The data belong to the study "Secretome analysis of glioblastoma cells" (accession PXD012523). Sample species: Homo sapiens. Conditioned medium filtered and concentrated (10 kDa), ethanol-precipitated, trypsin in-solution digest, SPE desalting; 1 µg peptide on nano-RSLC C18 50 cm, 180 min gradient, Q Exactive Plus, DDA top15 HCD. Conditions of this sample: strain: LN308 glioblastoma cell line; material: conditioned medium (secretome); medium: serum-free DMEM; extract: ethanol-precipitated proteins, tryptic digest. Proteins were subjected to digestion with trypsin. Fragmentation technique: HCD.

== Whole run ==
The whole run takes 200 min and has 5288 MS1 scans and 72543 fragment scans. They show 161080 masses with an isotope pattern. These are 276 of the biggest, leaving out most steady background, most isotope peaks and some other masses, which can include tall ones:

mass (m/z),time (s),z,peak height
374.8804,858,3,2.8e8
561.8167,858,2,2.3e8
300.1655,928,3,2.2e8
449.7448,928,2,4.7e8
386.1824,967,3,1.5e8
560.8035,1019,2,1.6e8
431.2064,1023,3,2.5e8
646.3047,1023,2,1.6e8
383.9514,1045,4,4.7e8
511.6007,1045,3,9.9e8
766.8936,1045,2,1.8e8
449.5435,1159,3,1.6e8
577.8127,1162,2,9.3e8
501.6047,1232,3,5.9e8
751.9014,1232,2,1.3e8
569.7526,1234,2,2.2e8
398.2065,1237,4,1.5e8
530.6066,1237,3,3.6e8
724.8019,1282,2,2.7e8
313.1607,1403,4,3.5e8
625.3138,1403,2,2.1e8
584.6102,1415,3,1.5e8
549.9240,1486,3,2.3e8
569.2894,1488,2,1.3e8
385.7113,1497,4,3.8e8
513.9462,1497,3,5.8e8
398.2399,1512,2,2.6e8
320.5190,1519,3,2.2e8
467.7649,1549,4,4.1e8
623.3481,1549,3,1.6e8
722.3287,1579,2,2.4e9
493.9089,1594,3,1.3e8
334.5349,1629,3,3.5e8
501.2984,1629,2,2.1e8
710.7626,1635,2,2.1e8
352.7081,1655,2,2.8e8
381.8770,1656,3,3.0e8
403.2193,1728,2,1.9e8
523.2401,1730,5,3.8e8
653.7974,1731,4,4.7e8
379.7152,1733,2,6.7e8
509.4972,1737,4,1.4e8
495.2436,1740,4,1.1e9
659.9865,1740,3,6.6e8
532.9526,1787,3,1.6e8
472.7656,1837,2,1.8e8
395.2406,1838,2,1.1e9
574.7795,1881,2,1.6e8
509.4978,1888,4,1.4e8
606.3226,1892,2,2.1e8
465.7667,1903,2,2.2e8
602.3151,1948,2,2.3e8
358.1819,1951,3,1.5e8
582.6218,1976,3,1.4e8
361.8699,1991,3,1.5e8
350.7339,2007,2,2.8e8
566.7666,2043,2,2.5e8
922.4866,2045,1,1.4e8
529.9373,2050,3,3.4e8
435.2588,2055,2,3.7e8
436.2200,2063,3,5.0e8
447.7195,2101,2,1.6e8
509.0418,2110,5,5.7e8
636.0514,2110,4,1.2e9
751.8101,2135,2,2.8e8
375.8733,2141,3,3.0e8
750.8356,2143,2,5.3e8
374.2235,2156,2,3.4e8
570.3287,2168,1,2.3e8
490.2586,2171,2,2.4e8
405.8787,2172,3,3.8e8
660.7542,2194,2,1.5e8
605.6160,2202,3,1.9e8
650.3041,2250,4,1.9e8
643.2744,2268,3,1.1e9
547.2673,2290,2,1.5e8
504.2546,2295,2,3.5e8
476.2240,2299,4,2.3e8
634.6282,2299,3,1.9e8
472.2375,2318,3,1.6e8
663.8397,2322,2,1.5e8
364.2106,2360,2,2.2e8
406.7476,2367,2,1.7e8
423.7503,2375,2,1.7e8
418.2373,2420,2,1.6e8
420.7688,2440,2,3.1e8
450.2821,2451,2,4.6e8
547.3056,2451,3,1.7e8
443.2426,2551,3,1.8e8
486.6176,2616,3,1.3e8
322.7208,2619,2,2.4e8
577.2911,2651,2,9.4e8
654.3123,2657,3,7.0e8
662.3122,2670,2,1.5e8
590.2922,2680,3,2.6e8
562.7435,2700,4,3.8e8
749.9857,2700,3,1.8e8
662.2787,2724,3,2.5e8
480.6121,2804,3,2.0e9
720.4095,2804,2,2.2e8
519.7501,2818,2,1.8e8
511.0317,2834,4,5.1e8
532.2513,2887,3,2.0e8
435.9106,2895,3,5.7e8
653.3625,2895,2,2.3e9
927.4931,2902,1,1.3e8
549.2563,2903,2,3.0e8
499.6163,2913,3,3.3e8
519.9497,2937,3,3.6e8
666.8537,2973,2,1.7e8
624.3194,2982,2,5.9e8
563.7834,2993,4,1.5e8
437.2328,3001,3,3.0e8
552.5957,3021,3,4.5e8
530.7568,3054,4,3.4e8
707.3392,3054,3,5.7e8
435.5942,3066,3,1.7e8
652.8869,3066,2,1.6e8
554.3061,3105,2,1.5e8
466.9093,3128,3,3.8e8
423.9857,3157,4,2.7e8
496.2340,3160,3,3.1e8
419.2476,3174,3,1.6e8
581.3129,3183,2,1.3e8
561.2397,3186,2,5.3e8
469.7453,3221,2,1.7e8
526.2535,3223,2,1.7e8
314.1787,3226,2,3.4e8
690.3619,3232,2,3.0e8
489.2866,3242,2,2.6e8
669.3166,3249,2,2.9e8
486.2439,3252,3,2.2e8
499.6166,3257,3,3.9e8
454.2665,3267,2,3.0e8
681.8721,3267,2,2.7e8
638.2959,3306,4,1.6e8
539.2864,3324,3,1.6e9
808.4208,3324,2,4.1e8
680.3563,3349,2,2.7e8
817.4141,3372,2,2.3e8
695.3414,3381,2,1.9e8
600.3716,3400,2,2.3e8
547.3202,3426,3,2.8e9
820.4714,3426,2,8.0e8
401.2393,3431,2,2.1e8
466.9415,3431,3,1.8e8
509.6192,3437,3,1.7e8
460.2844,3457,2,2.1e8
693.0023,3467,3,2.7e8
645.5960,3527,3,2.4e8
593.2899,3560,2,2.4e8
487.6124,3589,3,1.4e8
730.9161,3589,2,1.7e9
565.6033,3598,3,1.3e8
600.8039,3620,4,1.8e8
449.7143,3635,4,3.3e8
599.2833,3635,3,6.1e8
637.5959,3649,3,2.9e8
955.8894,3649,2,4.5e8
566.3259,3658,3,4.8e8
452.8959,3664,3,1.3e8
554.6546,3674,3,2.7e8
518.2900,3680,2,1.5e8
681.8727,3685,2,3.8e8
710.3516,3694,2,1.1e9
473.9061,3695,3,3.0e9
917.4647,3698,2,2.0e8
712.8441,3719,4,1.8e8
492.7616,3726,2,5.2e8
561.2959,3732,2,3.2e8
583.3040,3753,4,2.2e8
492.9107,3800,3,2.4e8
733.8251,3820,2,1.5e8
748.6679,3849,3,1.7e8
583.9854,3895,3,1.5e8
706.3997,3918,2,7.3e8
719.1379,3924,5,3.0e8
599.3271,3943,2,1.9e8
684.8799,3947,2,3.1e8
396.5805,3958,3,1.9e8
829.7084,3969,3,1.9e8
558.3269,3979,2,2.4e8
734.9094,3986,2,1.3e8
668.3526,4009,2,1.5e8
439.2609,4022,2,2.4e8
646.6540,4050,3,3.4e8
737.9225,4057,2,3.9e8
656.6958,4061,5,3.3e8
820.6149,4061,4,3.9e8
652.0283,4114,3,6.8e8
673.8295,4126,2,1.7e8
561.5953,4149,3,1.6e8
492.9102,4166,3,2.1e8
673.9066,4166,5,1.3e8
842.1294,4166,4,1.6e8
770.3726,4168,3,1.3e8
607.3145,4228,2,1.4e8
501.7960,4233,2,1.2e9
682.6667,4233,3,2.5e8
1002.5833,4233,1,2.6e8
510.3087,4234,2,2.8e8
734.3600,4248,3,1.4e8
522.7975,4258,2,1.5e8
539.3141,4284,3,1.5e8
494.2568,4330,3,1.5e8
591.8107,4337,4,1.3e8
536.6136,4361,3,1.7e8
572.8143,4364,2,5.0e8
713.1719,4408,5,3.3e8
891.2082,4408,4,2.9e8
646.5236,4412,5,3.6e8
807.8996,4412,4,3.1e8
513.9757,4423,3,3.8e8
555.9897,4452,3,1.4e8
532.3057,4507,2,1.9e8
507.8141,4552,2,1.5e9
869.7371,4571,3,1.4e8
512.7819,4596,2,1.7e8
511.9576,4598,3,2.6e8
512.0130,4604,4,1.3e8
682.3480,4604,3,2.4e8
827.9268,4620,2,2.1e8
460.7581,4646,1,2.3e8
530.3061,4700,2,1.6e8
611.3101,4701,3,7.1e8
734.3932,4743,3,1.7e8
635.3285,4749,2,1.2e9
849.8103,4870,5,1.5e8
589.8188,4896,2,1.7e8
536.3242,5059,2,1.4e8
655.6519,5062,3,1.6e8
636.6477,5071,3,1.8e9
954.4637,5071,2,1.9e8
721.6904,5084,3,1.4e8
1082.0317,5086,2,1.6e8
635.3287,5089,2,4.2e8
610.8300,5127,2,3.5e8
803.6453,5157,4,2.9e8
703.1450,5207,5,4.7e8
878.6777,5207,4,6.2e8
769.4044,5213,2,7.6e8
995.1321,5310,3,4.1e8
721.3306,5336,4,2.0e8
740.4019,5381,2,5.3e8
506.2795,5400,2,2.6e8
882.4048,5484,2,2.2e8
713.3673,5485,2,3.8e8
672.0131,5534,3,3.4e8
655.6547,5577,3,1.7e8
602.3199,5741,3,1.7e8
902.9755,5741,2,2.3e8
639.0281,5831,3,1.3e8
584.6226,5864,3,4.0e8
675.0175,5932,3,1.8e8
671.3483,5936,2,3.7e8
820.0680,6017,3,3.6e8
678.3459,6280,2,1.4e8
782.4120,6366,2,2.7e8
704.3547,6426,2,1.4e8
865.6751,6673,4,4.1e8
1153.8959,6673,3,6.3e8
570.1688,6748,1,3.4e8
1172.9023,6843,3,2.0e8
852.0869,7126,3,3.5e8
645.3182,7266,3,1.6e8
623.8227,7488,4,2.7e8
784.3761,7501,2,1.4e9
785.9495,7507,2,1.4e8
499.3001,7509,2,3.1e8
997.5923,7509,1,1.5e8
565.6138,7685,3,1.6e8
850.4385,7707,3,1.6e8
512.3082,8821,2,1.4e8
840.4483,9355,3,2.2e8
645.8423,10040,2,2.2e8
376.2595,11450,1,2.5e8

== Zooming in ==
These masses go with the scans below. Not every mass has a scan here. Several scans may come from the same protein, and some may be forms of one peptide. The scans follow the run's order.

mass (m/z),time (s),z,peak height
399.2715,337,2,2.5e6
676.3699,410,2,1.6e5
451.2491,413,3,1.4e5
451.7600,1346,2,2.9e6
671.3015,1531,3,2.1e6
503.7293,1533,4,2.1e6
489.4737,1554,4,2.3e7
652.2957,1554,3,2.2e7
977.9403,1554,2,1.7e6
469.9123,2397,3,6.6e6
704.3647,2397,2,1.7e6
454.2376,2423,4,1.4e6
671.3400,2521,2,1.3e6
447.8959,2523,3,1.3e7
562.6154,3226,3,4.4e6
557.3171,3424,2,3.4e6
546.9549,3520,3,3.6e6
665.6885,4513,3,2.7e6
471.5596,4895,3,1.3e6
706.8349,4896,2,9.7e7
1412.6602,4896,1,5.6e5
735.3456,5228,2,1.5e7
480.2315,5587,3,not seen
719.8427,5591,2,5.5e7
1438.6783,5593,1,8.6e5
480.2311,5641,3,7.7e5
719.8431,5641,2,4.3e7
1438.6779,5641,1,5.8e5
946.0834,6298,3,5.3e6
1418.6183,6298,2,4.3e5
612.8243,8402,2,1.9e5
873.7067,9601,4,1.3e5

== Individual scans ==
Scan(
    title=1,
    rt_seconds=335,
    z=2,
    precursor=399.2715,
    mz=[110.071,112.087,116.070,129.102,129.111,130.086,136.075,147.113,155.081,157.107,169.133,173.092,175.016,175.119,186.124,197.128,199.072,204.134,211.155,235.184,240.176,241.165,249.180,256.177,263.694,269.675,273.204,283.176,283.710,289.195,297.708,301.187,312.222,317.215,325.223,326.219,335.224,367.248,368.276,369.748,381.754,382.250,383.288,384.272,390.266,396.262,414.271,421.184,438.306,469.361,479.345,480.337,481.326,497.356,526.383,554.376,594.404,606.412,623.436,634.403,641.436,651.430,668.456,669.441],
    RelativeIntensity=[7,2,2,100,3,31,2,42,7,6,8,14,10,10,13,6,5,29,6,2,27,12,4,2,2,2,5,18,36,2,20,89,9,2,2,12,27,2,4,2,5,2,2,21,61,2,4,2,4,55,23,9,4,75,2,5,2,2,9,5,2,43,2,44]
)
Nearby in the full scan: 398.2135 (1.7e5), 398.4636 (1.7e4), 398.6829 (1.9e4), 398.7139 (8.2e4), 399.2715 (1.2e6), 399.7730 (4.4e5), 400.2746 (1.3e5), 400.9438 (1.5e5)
Leading candidate: RVKLPGK, 99%
Source protein: CCN family member 2 (CCN2, P29279)
Fragment ions:
y1-H2O	129.102
y3	301.187
b4	497.356
parent-H2O²⁺	390.266
a4	469.361
b6	651.430
y1	147.113
y1-NH3	130.086
y2	204.134
b4-H2O²⁺	240.176
b4-H2O	479.345
b3	384.272
b5²⁺	297.708
y3-H2O	283.176
y2-H2O	186.124
b6²⁺	326.219
a6	623.436
internal-PG	155.081
b6-NH3	634.403
y4	414.271
b4²⁺	249.180
internal-VKLP	438.306
a1	129.111
b2	256.177
b3-NH3	367.248
y4-H2O	396.262
imm R-NH3	112.087
y6	641.436
b5	594.404
b6-H2O²⁺	317.215
b5-NH3²⁺	289.195

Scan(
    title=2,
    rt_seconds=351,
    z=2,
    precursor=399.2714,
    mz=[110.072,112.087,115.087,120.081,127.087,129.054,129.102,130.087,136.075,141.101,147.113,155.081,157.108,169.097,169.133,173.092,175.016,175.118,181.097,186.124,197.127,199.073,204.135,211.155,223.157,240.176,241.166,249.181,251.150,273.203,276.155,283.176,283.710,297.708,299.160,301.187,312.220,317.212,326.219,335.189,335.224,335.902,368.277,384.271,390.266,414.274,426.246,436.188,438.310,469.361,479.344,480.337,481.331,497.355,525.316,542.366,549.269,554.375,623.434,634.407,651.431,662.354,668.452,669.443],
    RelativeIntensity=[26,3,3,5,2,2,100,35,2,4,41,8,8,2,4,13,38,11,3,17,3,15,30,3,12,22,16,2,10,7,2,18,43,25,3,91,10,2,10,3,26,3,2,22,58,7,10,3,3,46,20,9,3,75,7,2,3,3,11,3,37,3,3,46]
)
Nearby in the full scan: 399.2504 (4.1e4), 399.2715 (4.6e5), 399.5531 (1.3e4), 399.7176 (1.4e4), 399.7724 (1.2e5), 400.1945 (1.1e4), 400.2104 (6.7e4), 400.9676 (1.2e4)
Same precursor as scan 1 and at about the same time. Shared peaks include that scan's b4²⁺, b5²⁺, b6, b6²⁺, y1, y2, y3 and y4.
Leading candidate: RVKLPGK, 99%
Source protein: CCN family member 2 (CCN2, P29279)
Fragment ions:
y1-H2O	129.102
y3	301.187
b4	497.355
parent-H2O²⁺	390.266
a4	469.361
y1	147.113
b6	651.431
y1-NH3	130.087
y2	204.135
b5²⁺	297.708
b4-H2O²⁺	240.176
b3	384.271
b4-H2O	479.344
y3-H2O	283.176
y2-H2O	186.124
a6	623.434
b6²⁺	326.219
internal-PG	155.081
y4	414.274
internal-VKLP	438.310
b6-NH3	634.407
imm R-NH3	112.087
internal-PG-CO	127.087
b6-H2O²⁺	317.212
b4²⁺	249.181
y5	542.366

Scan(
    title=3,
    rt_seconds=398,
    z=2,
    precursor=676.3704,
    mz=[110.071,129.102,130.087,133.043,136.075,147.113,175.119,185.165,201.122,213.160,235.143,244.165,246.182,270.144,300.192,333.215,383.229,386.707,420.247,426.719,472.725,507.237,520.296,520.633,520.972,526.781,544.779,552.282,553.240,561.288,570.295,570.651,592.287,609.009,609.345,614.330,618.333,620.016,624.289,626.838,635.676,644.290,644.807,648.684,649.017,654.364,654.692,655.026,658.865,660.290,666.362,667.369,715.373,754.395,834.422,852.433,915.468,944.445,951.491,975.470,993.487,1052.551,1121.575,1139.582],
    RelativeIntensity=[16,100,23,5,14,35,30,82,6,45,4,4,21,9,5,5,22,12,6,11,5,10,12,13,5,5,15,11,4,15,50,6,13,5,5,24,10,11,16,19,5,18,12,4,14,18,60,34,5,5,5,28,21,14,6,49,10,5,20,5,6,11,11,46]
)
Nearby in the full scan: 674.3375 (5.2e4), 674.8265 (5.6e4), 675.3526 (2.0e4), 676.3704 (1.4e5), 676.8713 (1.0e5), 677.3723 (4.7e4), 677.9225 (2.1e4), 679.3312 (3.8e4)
Leading candidate: VLSTVHTH[+57.0215]SSVK, 90%
Source protein: Aminoacyl tRNA synthase complex-interacting multifunctional protein 2 (AIMP2, Q13155)
Fragment ions:
y1-H2O	129.102
a2	185.165
y10²⁺	570.295
y7	852.433
y10	1139.582
b2	213.160
y1	147.113
parent-H2O²⁺	667.369
y5	614.330
y1-NH3	130.087
b4-H2O	383.229
y6	715.373
y2	246.182
y11²⁺	626.838
imm H	110.071
b10-H2O²⁺	544.779
y10-H2O²⁺	561.288
y9	1052.551
y10-H2O	1121.575
y7²⁺	426.719
y7-H2O	834.422
y4	420.247
internal-LS	201.122
y3	333.215
y9²⁺	526.781
b3	300.192

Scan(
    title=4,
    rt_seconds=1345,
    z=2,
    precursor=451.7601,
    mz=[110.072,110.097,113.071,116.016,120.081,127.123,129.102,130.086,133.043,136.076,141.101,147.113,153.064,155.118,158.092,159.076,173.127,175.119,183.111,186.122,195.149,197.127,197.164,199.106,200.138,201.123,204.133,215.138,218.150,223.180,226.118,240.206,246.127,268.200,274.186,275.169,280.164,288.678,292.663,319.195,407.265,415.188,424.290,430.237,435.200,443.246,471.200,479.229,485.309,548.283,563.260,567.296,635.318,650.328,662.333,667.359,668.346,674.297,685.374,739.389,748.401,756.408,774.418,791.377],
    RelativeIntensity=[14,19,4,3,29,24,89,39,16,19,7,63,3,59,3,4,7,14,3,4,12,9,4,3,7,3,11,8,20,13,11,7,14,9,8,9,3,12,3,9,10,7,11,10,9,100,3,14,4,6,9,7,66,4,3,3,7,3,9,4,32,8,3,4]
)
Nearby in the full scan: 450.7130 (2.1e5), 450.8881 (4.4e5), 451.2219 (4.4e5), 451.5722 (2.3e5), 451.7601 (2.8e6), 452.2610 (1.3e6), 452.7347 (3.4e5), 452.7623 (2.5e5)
Leading candidate: [+26.0157]-KIGVC[+57.0215]TAK, 90%
Source protein: CCN family member 2 (CCN2, P29279)
Fragment ions:
parent-NH3²⁺	443.246
y1-H2O	129.102
y6	635.318
y1	147.113
b1	155.118
y1-NH3	130.086
y7	748.401
a1	127.123
y2	218.150
imm C(cam)	133.043
y4	479.229
b4-NH3²⁺	204.133
b4	424.290
b4-NH3	407.265
b6	685.374
y3	319.195
b2	268.200
b7	756.408
y2-H2O	200.138
a2	240.206
b6-NH3	668.346
b5-NH3	567.296
b7-NH3	739.389
y2-NH3	201.123
b6-H2O	667.359
b5²⁺	292.663

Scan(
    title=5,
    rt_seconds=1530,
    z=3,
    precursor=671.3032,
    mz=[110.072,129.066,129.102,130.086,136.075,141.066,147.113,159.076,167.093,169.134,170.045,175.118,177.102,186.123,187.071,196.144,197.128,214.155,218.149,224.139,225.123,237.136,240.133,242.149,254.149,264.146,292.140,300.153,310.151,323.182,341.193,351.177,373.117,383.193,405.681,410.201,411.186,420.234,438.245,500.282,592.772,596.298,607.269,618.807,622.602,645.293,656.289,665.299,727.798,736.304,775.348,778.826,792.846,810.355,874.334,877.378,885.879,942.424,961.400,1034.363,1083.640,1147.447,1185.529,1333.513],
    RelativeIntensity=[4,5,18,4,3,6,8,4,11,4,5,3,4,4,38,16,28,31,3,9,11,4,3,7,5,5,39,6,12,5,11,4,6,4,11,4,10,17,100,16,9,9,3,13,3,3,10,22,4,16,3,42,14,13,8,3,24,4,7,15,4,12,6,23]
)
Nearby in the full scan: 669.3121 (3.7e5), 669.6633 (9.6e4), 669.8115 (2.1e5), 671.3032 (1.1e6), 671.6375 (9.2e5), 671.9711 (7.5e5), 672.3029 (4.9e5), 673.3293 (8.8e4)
Leading candidate: QLGELC[+57.0215]TERDPC[+57.0215]DPH[+57.0215]K, 90%
Source protein: CCN family member 2 (CCN2, P29279)
Fragment ions:
y3	438.245
b13-H2O²⁺	778.826
internal-PH[+57.0215]	292.140
internal-GE	187.071
a2	214.155
y14²⁺	885.879
parent-H2O³⁺	665.299
y1-H2O	129.102
y3-H2O	420.234
y11²⁺	736.304
y12²⁺	792.846
y6	810.355
b2-NH3	225.123
y2	341.193
y6²⁺	405.681
b4-NH3	411.186
y10²⁺	656.289
b10-H2O²⁺	592.772
b2-H2O	224.139
y1	147.113
b2	242.149
internal-LGE	300.153
internal-DPC[+57.0215]	373.117
b10-NH3	1185.529
y2-H2O	323.182
internal-PH[+57.0215]-CO	264.146
imm H	110.072
b4-H2O	410.201
y1-NH3	130.086
y15²⁺	942.424
y11-NH3²⁺	727.798
internal-GE-CO	159.076

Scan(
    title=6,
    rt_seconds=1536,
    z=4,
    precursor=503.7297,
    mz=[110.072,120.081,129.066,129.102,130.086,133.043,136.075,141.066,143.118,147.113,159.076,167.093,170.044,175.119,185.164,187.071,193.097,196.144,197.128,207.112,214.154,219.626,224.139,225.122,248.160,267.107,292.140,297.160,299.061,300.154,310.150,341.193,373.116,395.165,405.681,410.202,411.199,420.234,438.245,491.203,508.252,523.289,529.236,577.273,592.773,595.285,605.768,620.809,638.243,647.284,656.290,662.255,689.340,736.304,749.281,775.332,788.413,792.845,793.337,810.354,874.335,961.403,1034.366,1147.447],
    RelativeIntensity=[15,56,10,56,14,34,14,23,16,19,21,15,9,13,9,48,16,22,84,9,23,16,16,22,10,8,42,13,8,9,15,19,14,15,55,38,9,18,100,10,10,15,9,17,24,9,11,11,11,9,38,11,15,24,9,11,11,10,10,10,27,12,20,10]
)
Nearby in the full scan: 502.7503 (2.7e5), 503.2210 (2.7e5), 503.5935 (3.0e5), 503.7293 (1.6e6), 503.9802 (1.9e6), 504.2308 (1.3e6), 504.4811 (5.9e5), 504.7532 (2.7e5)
Same neutral mass as scan 5, in a different charge state and at about the same time. Recurring here: that scan's y1, y2, y3, y6, y6²⁺, y10²⁺, y11²⁺ and y12²⁺.
Leading candidate: QLGELC[+57.0215]TERDPC[+57.0215]DPH[+57.0215]K, 90%
Source protein: CCN family member 2 (CCN2, P29279)
Fragment ions:
y3	438.245
y1-H2O	129.102
y6²⁺	405.681
y10²⁺	656.290
b4-H2O	410.202
imm C(cam)	133.043
y11²⁺	736.304
b10-H2O²⁺	592.773
a2	214.154
b2-NH3	225.122
y1	147.113
y2	341.193
y3-H2O	420.234
y3²⁺	219.626
b2-H2O	224.139
imm H	110.072
b5-H2O	523.289
y1-NH3	130.086
internal-DPC[+57.0215]	373.116
y9²⁺	605.768
y12²⁺	792.845
y11³⁺	491.203
y6	810.354
internal-LGE	300.154
y10-H2O²⁺	647.284

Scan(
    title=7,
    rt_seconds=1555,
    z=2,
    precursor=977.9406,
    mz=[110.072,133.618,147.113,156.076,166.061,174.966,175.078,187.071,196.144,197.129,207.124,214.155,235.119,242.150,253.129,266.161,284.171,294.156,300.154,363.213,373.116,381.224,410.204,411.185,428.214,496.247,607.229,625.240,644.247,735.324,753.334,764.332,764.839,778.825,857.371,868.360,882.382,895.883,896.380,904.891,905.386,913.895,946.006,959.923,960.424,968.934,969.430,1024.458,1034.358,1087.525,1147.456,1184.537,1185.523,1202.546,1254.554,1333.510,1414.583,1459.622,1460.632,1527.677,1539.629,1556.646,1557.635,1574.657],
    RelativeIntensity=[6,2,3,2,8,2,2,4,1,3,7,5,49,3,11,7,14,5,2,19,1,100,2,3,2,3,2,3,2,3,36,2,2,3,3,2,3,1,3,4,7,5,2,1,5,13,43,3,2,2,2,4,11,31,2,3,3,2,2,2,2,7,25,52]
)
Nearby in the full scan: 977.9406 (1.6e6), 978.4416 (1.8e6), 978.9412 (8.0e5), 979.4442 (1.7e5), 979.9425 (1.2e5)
Compared with scan 5, this peptide measures about 57.02 Da lighter. Recurring here: scan 5's b2 and y1. Moved by the same mass, divided by the ion's charge: scan 5's y2 to 284.171, y3 to 381.224, y6 to 753.334, y12²⁺ to 764.332, y14²⁺ to 857.371.
Leading candidate: QLGELC[+57.0215]TERDPC[+57.0215]DPHK, 99%
Source protein: CCN family member 2 (CCN2, P29279)
Fragment ions:
y3	381.224
b13	1574.657
internal-PH	235.119
parent-NH3²⁺	969.430
y6	753.334
b10	1202.546
b13-NH3	1557.635
y3-H2O	363.213
y2	284.171
parent-H2O²⁺	968.934
b10-NH3	1185.523
b15²⁺ M+1	905.386
internal-PH-CO	207.124
y2-H2O	266.161
b13-H2O	1556.646
imm H	110.072
a2	214.155
b15²⁺	904.891
b10-H2O	1184.537
internal-GE	187.071
y6-H2O	735.324
b15-NH3²⁺	896.380
y14²⁺	857.371
y11	1414.583
y1	147.113
b13-H2O²⁺	778.825
y8	1024.458
b4-NH3	411.185
y4	496.247
b2	242.150
y12²⁺ M+1	764.839
b4	428.214
y12²⁺	764.332
b9	1087.525
internal-PC[+57.0215]DPH	607.229
b4-H2O	410.204
internal-LGE	300.154
y12	1527.677
b12 M+1	1460.632
b12	1459.622
y7	868.360
y10	1254.554
b15-H2O²⁺	895.883
internal-DPC[+57.0215]	373.116

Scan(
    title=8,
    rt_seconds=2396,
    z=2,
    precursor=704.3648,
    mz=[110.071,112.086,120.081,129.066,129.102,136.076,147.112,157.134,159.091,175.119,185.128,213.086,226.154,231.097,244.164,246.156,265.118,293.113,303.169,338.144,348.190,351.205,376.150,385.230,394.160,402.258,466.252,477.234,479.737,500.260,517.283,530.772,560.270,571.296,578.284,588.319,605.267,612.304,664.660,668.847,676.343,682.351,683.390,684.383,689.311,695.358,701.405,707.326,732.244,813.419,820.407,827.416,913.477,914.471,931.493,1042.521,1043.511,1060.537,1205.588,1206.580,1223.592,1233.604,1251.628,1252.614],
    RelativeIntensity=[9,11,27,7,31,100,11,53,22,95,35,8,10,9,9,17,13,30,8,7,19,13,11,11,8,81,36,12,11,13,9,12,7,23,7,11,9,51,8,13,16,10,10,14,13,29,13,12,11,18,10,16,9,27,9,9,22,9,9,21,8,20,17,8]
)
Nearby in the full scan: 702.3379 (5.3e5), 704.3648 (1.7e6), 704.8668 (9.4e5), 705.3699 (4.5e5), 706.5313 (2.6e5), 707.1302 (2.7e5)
Leading candidate: ALYETELADARR, 99%
Source protein: Lamin-B1 (LMNB1, P20700)
Fragment ions:
imm Y	136.076
y1	175.119
y3	402.258
a2	157.134
y10²⁺	612.304
y8²⁺	466.252
b2	185.128
internal-YE	293.113
parent-H2O²⁺	695.358
y8-NH3	914.471
y5-NH3	571.296
y9-NH3	1043.511
y10-NH3	1206.580
b11	1233.604
b3	348.190
y7-NH3	813.419
y6-NH3	684.383
y6	701.405
y4-NH3	500.260
internal-YE-CO	265.118
y11²⁺	668.847
y6²⁺	351.205
b6-H2O	689.311
y9²⁺	530.772
b4	477.234
b6	707.326
internal-YET-H2O	376.150
imm R-NH3	112.086
y3-NH3	385.230
y5	588.319
y6-H2O	683.390
b7	820.407
y8	931.493
y9-H2O	1042.521
y9	1060.537
internal-ET	231.097
y4	517.283
y8-H2O	913.477
y10-H2O	1205.588
y10	1223.592
internal-ET-H2O	213.086
internal-YET	394.160
b5-H2O	560.270
b5	578.284

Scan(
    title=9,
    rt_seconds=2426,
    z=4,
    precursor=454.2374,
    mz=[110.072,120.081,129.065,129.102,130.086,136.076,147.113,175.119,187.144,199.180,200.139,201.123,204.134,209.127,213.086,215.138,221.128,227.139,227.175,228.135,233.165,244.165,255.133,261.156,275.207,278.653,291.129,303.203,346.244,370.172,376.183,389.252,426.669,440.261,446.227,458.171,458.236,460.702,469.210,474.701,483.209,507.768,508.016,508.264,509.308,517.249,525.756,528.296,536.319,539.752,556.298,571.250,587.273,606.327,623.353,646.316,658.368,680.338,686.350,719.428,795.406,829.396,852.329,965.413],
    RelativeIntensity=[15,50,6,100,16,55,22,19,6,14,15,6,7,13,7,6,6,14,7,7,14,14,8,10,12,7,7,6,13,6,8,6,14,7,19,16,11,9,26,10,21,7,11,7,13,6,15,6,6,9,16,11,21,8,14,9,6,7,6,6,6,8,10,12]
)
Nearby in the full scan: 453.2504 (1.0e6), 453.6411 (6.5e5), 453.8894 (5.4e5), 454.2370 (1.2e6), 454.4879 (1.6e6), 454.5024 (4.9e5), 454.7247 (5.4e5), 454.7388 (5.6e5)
Leading candidate: C[+39.9949]KAEHDQLLLNYAKK, 65%
Source protein: Lamin-B1 (LMNB1, P20700), if the peptide is right
Fragment ions:
y1-H2O	129.102
imm Y	136.076
y1	147.113
b8²⁺	483.209
y1-NH3	130.086
imm H	110.072
y5	623.353
b7²⁺	426.669
y4	509.308
y3	346.244
y2	275.207
b8	965.413
b7	852.329
b8-NH3²⁺	474.701
b9²⁺	539.752
y5-NH3	606.327

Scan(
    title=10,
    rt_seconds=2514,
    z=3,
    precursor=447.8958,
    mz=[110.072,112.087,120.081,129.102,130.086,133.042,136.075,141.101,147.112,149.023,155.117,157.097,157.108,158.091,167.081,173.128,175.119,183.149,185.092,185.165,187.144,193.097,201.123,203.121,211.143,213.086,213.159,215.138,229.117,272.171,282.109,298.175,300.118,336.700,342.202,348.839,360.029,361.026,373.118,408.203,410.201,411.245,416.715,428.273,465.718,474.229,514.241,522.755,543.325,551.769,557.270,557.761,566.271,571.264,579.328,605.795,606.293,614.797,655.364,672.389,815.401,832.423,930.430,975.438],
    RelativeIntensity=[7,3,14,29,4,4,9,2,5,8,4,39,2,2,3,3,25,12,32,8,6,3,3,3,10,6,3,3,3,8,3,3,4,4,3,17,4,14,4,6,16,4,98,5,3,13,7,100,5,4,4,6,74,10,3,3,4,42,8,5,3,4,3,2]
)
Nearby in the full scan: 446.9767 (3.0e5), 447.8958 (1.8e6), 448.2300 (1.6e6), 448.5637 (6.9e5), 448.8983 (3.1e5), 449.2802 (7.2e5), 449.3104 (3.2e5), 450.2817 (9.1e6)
Leading candidate: LPSPDC[+57.0215]PFPRR, 99%
Source protein: CCN family member 2 (CCN2, P29279)
Fragment ions:
y8²⁺	522.755
y6²⁺	416.715
y9²⁺	566.271
y10²⁺	614.797
internal-PS-CO	157.097
internal-PS	185.092
y1	175.119
y8³⁺	348.839
y10³⁺	410.201
imm F	120.081
y7²⁺	474.229
a2	183.149
b2	211.143
y5-NH3	655.364
y8-NH3²⁺	514.241
y9-NH3²⁺	557.761
internal-PD	213.086
y6-NH3²⁺	408.203
y5	672.389
y3	428.273
y5²⁺	336.700
y10-H2O²⁺ M+1	606.293
imm C(cam)	133.042
internal-PDC[+57.0215]	373.118
y9-H2O²⁺	557.270
y6	832.423
internal-SPD	300.118
y3-NH3	411.245
y10-H2O²⁺	605.795
imm R-NH3	112.087
y7-NH3²⁺	465.718
internal-SPD-H2O	282.109
y6-NH3	815.401
y7-NH3	930.430
internal-PS-H2O	167.081
b3	298.175
y1-H2O	157.108
y1-NH3	158.091

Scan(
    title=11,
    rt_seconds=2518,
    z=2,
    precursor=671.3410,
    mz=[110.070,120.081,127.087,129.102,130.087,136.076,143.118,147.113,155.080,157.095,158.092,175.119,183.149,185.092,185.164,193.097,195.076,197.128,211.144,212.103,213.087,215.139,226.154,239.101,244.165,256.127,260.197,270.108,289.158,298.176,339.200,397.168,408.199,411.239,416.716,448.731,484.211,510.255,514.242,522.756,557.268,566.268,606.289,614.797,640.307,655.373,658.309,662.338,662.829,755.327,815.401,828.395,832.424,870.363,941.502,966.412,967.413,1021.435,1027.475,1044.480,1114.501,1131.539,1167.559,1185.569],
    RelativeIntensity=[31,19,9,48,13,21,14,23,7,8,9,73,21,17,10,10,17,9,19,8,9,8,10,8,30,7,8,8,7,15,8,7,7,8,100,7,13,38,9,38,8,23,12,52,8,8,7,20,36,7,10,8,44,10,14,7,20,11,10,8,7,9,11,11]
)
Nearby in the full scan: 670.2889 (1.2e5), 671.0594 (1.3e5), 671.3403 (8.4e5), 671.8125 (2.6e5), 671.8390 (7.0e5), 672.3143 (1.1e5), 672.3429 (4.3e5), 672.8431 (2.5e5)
Same neutral mass as scan 10, in a different charge state and at about the same time. The peaks in common include that scan's b2, b3, y1, y6, y6²⁺, y8²⁺, y9²⁺ and y10²⁺.
Leading candidate: LPSPDC[+57.0215]PFPRR, 99%
Source protein: CCN family member 2 (CCN2, P29279)
Fragment ions:
y6²⁺	416.716
y1	175.119
y10²⁺	614.797
y6	832.424
b5	510.255
y8²⁺	522.756
parent-NH3²⁺	662.829
y9²⁺	566.268
a2	183.149
parent-H2O²⁺	662.338
imm F	120.081
b2	211.144
internal-PS	185.092
b3	298.176
y10-NH3²⁺	606.289
b10	1167.559
y6-NH3	815.401
y8-NH3	1027.475
y8-NH3²⁺	514.242
internal-PD	213.087
y1-NH3	158.092
y9	1131.539
y9-H2O²⁺	557.268
y5-NH3	655.373
internal-PS-CO	157.095
internal-PSPD	397.168
y6-NH3²⁺	408.199
y9-NH3	1114.501

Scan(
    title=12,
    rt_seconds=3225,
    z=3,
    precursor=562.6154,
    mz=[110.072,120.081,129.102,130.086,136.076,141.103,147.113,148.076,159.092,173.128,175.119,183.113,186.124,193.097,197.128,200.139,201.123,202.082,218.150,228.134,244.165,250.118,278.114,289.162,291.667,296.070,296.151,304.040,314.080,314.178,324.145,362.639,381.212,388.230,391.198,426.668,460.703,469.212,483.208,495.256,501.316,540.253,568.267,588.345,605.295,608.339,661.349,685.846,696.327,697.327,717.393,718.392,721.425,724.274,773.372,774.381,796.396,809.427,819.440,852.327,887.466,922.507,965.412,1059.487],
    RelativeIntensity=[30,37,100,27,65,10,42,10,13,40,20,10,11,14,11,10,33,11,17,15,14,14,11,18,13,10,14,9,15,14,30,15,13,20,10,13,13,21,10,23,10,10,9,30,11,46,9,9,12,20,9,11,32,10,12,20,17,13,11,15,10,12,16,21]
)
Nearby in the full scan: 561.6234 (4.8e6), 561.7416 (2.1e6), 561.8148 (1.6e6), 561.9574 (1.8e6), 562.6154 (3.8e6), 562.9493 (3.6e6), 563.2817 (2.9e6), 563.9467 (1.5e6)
Leading candidate: C[+39.9949]KAEHDQLLLNYAK, 65%
Source protein: Lamin-B1 (LMNB1, P20700), if the peptide is right
Fragment ions:
y1-H2O	129.102
imm Y	136.076
y5	608.339
y1	147.113
y2-NH3	201.123
y6	721.425
imm H	110.072
y1-NH3	130.086
y4	495.256
y2	218.150
b8	965.412
b7	852.327
b6²⁺	362.639
b7²⁺	426.668
y3	381.212
b8²⁺	483.208
internal-LNY	391.198
b6	724.274
y2-H2O	200.139

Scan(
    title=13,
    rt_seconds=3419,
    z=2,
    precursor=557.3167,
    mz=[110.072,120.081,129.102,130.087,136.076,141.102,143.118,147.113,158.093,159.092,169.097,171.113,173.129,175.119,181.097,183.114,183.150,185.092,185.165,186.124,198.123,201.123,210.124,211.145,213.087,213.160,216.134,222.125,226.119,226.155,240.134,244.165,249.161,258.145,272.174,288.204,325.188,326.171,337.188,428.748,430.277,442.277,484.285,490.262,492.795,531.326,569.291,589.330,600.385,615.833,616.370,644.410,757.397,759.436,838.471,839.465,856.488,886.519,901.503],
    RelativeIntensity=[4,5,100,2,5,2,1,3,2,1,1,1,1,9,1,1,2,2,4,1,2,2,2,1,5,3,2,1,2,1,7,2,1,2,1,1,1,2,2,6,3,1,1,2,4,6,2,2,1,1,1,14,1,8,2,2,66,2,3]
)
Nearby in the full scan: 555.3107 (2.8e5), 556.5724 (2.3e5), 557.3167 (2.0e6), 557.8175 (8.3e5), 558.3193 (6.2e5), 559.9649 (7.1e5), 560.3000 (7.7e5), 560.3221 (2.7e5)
Leading candidate: not identified

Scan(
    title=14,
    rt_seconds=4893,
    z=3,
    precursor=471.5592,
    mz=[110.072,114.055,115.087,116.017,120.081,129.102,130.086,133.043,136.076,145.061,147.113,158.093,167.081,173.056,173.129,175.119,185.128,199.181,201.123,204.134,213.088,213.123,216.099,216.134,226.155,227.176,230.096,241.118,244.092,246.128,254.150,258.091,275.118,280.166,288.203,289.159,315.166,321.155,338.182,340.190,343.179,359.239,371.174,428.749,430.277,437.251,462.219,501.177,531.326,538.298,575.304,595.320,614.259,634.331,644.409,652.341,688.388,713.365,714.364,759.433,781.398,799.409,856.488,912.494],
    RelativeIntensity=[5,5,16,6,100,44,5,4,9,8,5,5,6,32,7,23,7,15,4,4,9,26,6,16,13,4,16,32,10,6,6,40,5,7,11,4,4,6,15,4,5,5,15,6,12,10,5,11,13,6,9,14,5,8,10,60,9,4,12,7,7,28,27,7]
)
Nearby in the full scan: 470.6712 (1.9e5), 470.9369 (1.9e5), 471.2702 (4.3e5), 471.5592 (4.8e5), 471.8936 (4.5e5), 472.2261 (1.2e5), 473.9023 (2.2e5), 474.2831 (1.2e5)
Leading candidate: DGAPC[+57.0215]IFGGTVYR, 99%
Source protein: CCN family member 2 (CCN2, P29279)
Fragment ions:
imm F	120.081
y6	652.341
internal-PC[+57.0215]	258.091
b2	173.056
y7	799.409
y1	175.119
internal-PC[+57.0215]-CO	230.096
internal-PC[+57.0215]I	371.174
y2	338.182
y5	595.320
b5	501.177
b3	244.092
y3	437.251
imm Y	136.076
a2	145.061
y6-H2O	634.331
y7-H2O	781.398
internal-TV-CO	173.129
y8	912.494
a3	216.099
y2-NH3	321.155
y4	538.298
b6	614.259
y1-NH3	158.093
internal-GGTV	315.166
imm C(cam)	133.043
internal-TV	201.123
y5-H2O²⁺	289.159

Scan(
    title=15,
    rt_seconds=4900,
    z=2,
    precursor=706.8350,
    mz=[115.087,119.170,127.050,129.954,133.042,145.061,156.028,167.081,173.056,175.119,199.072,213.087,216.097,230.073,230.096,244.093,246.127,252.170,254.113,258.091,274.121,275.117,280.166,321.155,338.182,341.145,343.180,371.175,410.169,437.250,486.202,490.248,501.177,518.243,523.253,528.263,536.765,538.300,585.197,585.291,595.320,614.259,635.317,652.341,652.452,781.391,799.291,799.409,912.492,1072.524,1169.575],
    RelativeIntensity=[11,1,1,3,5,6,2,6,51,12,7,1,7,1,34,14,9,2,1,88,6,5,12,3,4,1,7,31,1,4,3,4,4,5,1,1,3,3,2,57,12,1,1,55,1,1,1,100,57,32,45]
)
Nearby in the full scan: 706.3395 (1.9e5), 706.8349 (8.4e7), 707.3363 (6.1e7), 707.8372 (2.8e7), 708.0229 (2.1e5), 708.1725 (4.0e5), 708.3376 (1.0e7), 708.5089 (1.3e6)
The same neutral mass as scan 14, at another charge and at about the same time. Shared peaks include scan 14's y1, y2, y3, y4, y5, y6, y7 and y8.
Leading candidate: DGAPC[+57.0215]IFGGTVYR, 99%
Source protein: CCN family member 2 (CCN2, P29279)
Fragment ions:
y7	799.409
internal-PC[+57.0215]	258.091
y10²⁺	585.291
y8	912.492
y6	652.341
b2	173.056
y10	1169.575
internal-PC[+57.0215]-CO	230.096
y9	1072.524
internal-PC[+57.0215]I	371.175
b3	244.093
y1	175.119
y5	595.320
internal-C[+57.0215]I-CO	246.127
a3	216.097
a2	145.061
internal-C[+57.0215]I	274.121
imm C(cam)	133.042
internal-PC[+57.0215]IF	518.243
y2	338.182
b5	501.177
y3	437.250
y2-NH3	321.155
y9²⁺	536.765
y4	538.300
y6-NH3	635.317
b4	341.145
b6	614.259

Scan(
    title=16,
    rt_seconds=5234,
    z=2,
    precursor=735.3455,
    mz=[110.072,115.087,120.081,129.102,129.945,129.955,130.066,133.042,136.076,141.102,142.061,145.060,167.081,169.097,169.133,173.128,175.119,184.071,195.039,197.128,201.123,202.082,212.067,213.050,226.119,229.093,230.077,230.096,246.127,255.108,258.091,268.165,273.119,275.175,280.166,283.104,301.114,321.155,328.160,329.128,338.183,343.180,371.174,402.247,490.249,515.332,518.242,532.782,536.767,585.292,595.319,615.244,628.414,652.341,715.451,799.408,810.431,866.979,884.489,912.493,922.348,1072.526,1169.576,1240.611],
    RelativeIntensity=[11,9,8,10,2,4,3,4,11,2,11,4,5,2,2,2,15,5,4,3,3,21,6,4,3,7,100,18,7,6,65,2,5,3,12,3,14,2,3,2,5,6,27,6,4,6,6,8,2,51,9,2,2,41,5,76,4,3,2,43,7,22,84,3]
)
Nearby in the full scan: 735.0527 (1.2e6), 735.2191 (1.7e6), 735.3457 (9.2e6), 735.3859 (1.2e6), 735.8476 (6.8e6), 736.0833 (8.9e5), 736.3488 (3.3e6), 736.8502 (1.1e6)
Compared with scan 14, this peptide measures about 57.02 Da heavier. Recurring here: that scan's y1, y2, y5, y6, y7 and y8. Shifted by that mass: that scan's b2 to 230.077, b3 to 301.114.
Leading candidate: [+57.0215]-DGAPC[+57.0215]IFGGTVYR, 55%; D[+57.0215]GAPC[+57.0215]IFGGTVYR, 10%
Positional isomers that this scan does not fully resolve.
Source protein: CCN family member 2 (CCN2, P29279), if the peptide is right
Fragment ions (best match):
b2	230.077
y10	1169.576
y7	799.408
internal-PC[+57.0215]	258.091
y10²⁺	585.292
y8	912.493
y6	652.341
internal-PC[+57.0215]I	371.174
y9	1072.526
a2	202.082
internal-PC[+57.0215]-CO	230.096
y1	175.119
b3	301.114
imm Y	136.076
y5	595.319
imm F	120.081
internal-PC[+57.0215]IF	518.242
b2-H2O	212.067
a3	273.119
y2	338.183
imm C(cam)	133.042
a1	145.060
y11	1240.611
internal-TV	201.123
internal-GAP	226.119
b3-H2O	283.104
internal-APC[+57.0215]	329.128
y9²⁺	536.767
internal-AP-CO	141.102
internal-TV-CO	173.128
internal-AP	169.097
y2-NH3	321.155

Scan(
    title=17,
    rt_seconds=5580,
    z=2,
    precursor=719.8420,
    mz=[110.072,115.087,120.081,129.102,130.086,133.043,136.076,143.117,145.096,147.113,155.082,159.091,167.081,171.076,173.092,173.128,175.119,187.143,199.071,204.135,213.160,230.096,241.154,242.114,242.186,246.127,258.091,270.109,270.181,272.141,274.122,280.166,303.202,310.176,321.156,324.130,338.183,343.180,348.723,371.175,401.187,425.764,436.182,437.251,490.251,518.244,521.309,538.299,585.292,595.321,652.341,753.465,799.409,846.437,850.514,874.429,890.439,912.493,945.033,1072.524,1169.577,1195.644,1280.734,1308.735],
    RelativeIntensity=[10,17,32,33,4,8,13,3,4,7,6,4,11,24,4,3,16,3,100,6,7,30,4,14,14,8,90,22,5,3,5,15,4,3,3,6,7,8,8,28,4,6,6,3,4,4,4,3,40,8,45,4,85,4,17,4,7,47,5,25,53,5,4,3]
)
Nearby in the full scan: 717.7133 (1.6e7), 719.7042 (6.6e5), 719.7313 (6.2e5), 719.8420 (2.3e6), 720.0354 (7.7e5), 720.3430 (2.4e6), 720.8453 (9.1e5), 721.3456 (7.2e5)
Compared with scan 14, this peptide measures about 26.01 Da heavier. Shared peaks include that scan's y1, y2, y3, y4, y5, y6, y7 and y8. Moved by the same mass: scan 14's b2 to 199.071, b3 to 270.109.
Leading candidate: [+26.0157]-DGAPC[+57.0215]IFGGTVYR, 85%
Source protein: CCN family member 2 (CCN2, P29279)
Fragment ions:
b2	199.071
internal-PC[+57.0215]	258.091
y7	799.409
y10	1169.577
y8	912.493
y6	652.341
y10²⁺	585.292
imm F	120.081
internal-PC[+57.0215]-CO	230.096
internal-PC[+57.0215]I	371.175
y9	1072.524
a2	171.076
b3	270.109
y1	175.119
a3	242.114
imm Y	136.076
imm C(cam)	133.043
internal-C[+57.0215]I-CO	246.127
y5	595.321
y2	338.183
internal-C[+57.0215]I	274.122
internal-PC[+57.0215]IF	518.244
y3	437.251
y2-NH3	321.156
y4	538.299

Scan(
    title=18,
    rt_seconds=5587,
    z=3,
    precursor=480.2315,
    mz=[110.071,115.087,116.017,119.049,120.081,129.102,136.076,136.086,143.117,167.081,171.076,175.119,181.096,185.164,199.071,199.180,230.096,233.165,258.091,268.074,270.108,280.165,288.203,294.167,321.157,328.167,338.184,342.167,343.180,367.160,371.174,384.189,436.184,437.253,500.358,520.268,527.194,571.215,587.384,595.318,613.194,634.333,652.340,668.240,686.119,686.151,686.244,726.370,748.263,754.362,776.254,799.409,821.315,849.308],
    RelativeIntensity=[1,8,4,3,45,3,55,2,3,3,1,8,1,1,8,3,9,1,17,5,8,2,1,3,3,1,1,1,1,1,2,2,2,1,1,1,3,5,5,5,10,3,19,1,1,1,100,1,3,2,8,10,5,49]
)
The same neutral mass as scan 17, at another charge and at about the same time. The peaks in common include scan 17's b2, b3, y1, y2, y3, y5, y6 and y7.
Leading candidate: [+26.0157]-DGAPC[+57.0215]IFGGTVYR, 85%
Source protein: CCN family member 2 (CCN2, P29279)
Fragment ions:
imm Y	136.076
imm F	120.081
y6	652.340
y7	799.409
b3	270.108
y1	175.119
b2	199.071
y5	595.318
b5	527.194
y2-NH3	321.157
y6-H2O	634.333
internal-PC[+57.0215]I	371.174
y2	338.184
b4	367.160
y3	437.253
a2	171.076

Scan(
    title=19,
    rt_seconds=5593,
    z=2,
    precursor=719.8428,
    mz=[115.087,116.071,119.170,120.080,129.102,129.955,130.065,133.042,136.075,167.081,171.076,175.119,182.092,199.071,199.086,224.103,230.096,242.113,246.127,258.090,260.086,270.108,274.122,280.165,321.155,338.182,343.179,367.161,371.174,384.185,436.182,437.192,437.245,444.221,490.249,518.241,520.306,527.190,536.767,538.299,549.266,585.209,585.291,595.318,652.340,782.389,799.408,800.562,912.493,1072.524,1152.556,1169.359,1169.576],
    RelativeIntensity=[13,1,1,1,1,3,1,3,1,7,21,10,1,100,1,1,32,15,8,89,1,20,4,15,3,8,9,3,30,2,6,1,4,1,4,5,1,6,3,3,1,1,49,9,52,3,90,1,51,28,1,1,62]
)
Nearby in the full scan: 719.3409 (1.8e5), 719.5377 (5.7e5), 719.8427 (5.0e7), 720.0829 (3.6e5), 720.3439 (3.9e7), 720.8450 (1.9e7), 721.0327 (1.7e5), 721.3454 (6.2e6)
Same precursor as scan 17 and at about the same time. Recurring here: that scan's y4, y5, y6, y7, y8, y9, y10 and y10²⁺.
Leading candidate: [+26.0157]-DGAPC[+57.0215]IFGGTVYR, 85%
Source protein: CCN family member 2 (CCN2, P29279)
Fragment ions:
b2	199.071
y7	799.408
internal-PC[+57.0215]	258.090
y10	1169.576
y6	652.340
y8	912.493
y10²⁺	585.291
internal-PC[+57.0215]-CO	230.096
internal-PC[+57.0215]I	371.174
y9	1072.524
a2	171.076
b3	270.108
a3	242.113
y1	175.119
y5	595.318
internal-C[+57.0215]I-CO	246.127
y2	338.182
b5	527.190
internal-PC[+57.0215]IF	518.241
y3	437.245
internal-C[+57.0215]I	274.122
y2-NH3	321.155
y9²⁺	536.767
b4	367.161
y4	538.299
y7-NH3	782.389
imm C(cam)	133.042
y10-NH3	1152.556
imm F	120.080
imm Y	136.075

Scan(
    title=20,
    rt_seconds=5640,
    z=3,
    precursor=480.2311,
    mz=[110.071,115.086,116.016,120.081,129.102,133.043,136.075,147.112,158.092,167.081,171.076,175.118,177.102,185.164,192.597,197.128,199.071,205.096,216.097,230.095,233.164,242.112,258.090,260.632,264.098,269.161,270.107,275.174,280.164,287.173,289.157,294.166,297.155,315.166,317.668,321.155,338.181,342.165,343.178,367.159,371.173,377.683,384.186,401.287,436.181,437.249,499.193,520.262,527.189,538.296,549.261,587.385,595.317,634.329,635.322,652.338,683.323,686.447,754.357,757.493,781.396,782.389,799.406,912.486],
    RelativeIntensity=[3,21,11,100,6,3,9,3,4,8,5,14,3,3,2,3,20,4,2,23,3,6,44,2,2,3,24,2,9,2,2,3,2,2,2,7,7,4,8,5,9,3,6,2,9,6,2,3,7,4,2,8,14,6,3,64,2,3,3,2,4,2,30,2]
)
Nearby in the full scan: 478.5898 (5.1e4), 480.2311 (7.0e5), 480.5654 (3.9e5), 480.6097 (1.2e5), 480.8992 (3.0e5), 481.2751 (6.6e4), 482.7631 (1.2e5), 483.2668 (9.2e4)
Same neutral mass as scan 19, in a different charge state. Recurring here: that scan's y1, y2, y3, y4, y5, y6, y7 and y8.
Leading candidate: [+26.0157]-DGAPC[+57.0215]IFGGTVYR, 85%
Source protein: CCN family member 2 (CCN2, P29279)
Fragment ions:
imm F	120.081
y6	652.338
internal-PC[+57.0215]	258.090
y7	799.406
b3	270.107
internal-PC[+57.0215]-CO	230.095
b2	199.071
y5	595.317
y1	175.118
imm Y	136.075
internal-PC[+57.0215]I	371.173
y2-NH3	321.155
y2	338.181
b5	527.189
y6-H2O	634.329
a3	242.112
y3	437.249
a2	171.076
b4	367.159
internal-FG	205.096
y4	538.296
y7-H2O	781.396
y1-NH3	158.092
imm C(cam)	133.043
internal-FG-CO	177.102
y8	912.486
internal-GGT	216.097
a5	499.193
y5-H2O²⁺	289.157
internal-GGTV	315.166
y6-H2O²⁺	317.668

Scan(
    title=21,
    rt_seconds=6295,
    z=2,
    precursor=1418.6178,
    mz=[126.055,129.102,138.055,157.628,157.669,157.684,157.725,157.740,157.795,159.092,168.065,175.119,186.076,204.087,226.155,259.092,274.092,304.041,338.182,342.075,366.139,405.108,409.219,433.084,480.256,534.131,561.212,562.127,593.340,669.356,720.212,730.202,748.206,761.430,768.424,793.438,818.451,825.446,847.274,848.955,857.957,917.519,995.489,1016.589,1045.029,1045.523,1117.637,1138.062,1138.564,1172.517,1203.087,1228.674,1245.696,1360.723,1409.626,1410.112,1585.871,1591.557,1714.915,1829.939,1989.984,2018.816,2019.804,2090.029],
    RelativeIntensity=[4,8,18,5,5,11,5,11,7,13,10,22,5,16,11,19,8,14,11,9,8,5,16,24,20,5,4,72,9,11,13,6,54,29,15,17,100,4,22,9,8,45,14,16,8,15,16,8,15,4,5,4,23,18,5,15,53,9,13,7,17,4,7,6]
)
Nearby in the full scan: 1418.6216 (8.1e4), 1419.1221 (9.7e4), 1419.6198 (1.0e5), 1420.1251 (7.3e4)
Leading candidate: C[+39.9949]C[+57.0215]EEWVC[+57.0215]DEPKDQTVVGPALAAYR, 90%
Source protein: CCN family member 2 (CCN2, P29279)
Fragment ions:
y8	818.451
b4	562.127
b5	748.206
y15	1585.871
y9	917.519
y7	761.430
b3	433.084
y12	1245.696
b6	847.274
y1	175.119
y4	480.256
internal-EE	259.092
y13	1360.723
y18	1989.984
y15²⁺	793.438
y3	409.219
y10	1016.589
y11	1117.637
y20²⁺ M+1	1138.564
parent-NH3²⁺	1410.112
y19²⁺ M+1	1045.523
b2	304.041
y18²⁺	995.489
y16	1714.915
a5	720.212
imm W	159.092
y2	338.182
internal-PK	226.155
internal-PKDQTV	669.356
y5	593.340
y16-H2O²⁺	848.955
b12	1591.557
y20²⁺	1138.062
y16²⁺	857.957
y19²⁺	1045.029
y17	1829.939
b5-H2O	730.202
parent-H2O²⁺	1409.626
internal-C[+57.0215]DE	405.108
a4	534.131
y12-NH3	1228.674
internal-WVC[+57.0215]D	561.212

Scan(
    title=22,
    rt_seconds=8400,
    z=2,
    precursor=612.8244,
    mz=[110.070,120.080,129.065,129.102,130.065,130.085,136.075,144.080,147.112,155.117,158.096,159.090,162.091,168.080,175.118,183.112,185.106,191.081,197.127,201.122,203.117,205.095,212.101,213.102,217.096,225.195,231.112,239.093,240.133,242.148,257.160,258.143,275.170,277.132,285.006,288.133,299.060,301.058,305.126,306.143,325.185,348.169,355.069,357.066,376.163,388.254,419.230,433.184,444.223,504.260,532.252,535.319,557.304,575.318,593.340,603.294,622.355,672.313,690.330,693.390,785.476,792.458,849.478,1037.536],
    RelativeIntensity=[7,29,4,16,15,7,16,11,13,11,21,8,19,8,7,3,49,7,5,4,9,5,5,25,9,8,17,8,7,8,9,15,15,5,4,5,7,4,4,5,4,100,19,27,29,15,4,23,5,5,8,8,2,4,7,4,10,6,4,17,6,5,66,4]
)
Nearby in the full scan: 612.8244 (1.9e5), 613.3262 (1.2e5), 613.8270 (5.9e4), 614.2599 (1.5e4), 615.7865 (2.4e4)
Leading candidate: [+26.0157]-YWGVASFLQK, 85%
Source protein: Retinol-binding protein 4 (RBP4, P02753)
Fragment ions:
a2	348.169
y8	849.478
imm F	120.080
b2	376.163
b3	433.184
a1	162.091
y6	693.390
y1-H2O	129.102
imm Y	136.075
y3	388.254
y2	275.170
y2-NH3	258.143
y1	147.112
y5	622.355
y2-H2O	257.160
internal-LQ	242.148
imm W	159.090
b4	532.252
y4	535.319
y1-NH3	130.085
b6-H2O	672.313
internal-ASF-H2O	288.133
a4	504.260
internal-ASF	306.143
y7	792.458
b6	690.330
b5	603.294
internal-ASFL	419.230

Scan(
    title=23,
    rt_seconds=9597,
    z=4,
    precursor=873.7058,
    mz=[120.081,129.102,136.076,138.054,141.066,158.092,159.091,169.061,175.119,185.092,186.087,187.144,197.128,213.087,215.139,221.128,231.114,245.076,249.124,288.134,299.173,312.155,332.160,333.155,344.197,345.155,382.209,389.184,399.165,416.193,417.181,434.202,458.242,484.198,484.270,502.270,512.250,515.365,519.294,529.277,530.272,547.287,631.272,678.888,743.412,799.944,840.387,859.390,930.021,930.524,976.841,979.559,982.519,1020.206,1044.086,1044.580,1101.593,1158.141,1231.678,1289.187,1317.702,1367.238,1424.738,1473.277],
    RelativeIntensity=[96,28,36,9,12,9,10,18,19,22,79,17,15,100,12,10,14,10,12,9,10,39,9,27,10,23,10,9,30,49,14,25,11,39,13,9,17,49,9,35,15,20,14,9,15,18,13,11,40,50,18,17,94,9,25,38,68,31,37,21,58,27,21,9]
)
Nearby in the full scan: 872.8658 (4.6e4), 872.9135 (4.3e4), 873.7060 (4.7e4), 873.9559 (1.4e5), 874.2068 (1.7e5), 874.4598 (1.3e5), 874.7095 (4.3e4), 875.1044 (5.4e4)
Leading candidate: ANFTLPDVGDFLDEVLFIELQREEADKLVR, 99%
Source protein: Heterogeneous nuclear ribonucleoprotein U-like protein 1 (HNRNPUL1, Q9BUJ2)
Fragment ions:
internal-PD	213.087
imm F	120.081
y25³⁺	982.519
b2	186.087
y18²⁺	1101.593
y22²⁺	1317.702
y15²⁺ M+1	930.524
y4	515.365
b4-H2O	416.193
y15²⁺	930.021
internal-PDV	312.155
y17²⁺ M+1	1044.580
y20²⁺	1231.678
b5-H2O	529.277
y19²⁺	1158.141
y23²⁺	1367.238
b3	333.155
b4	434.202
y17²⁺	1044.086
internal-PD-CO	185.092
y24²⁺	1424.738
y21²⁺	1289.187
b5	547.287
y1	175.119
b2-NH3	169.061
y13²⁺	799.944
y16²⁺	979.559
internal-TL-CO	187.144
internal-TL-H2O	197.128
y12²⁺	743.412
internal-FT-H2O	231.114
internal-PDVGDF	631.272
b4-NH3	417.181
internal-TL	215.139
internal-FT	249.124
internal-FT-CO	221.128
internal-DE	245.076
a2	158.092
y26³⁺	1020.206
a5	519.294
y25²⁺	1473.277
y11²⁺	678.888

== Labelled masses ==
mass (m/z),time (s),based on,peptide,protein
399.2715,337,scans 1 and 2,RVKLPGK,CCN2
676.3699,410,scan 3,VLSTVHTH[+57.0215]SSVK,AIMP2
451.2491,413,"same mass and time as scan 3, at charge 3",VLSTVHTH[+57.0215]SSVK,AIMP2
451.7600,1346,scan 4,[+26.0157]-KIGVC[+57.0215]TAK,CCN2
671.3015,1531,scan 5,QLGELC[+57.0215]TERDPC[+57.0215]DPH[+57.0215]K,CCN2
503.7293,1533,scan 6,QLGELC[+57.0215]TERDPC[+57.0215]DPH[+57.0215]K,CCN2
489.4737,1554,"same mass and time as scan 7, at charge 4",QLGELC[+57.0215]TERDPC[+57.0215]DPHK,CCN2
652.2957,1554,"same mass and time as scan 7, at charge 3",QLGELC[+57.0215]TERDPC[+57.0215]DPHK,CCN2
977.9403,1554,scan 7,QLGELC[+57.0215]TERDPC[+57.0215]DPHK,CCN2
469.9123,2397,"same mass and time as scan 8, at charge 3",ALYETELADARR,LMNB1
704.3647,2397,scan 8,ALYETELADARR,LMNB1
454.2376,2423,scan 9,C[+39.9949]KAEHDQLLLNYAKK (uncertain),"LMNB1, if the peptide is right"
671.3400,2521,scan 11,LPSPDC[+57.0215]PFPRR,CCN2
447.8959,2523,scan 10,LPSPDC[+57.0215]PFPRR,CCN2
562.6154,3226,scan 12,C[+39.9949]KAEHDQLLLNYAK (uncertain),"LMNB1, if the peptide is right"
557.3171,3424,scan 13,not assigned,-
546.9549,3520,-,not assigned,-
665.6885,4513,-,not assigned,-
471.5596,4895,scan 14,DGAPC[+57.0215]IFGGTVYR,CCN2
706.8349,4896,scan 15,DGAPC[+57.0215]IFGGTVYR,CCN2
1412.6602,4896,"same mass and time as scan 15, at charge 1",DGAPC[+57.0215]IFGGTVYR,CCN2
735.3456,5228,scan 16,[+57.0215]-DGAPC[+57.0215]IFGGTVYR (uncertain),"CCN2, if the peptide is right"
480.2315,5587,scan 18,[+26.0157]-DGAPC[+57.0215]IFGGTVYR,CCN2
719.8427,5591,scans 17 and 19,[+26.0157]-DGAPC[+57.0215]IFGGTVYR,CCN2
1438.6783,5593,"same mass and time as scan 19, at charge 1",[+26.0157]-DGAPC[+57.0215]IFGGTVYR,CCN2
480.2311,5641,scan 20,[+26.0157]-DGAPC[+57.0215]IFGGTVYR,CCN2
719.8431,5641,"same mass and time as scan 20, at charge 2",[+26.0157]-DGAPC[+57.0215]IFGGTVYR,CCN2
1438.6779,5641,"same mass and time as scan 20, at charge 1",[+26.0157]-DGAPC[+57.0215]IFGGTVYR,CCN2
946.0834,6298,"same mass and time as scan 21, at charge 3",C[+39.9949]C[+57.0215]EEWVC[+57.0215]DEPKDQTVVGPALAAYR,CCN2
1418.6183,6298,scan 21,C[+39.9949]C[+57.0215]EEWVC[+57.0215]DEPKDQTVVGPALAAYR,CCN2
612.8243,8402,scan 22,[+26.0157]-YWGVASFLQK,RBP4
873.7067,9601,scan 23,ANFTLPDVGDFLDEVLFIELQREEADKLVR,HNRNPUL1

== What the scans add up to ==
- Scans 1, 2, 4, 5, 6, 7, 10, 11, 14, 15, 17, 18, 19, 20 and 21: 6 peptides of CCN family member 2 (CCN2, P29279). These scans cover residues 63-78, 91-111 and 143-183 of its 349 residues. Scan 16 may belong here too.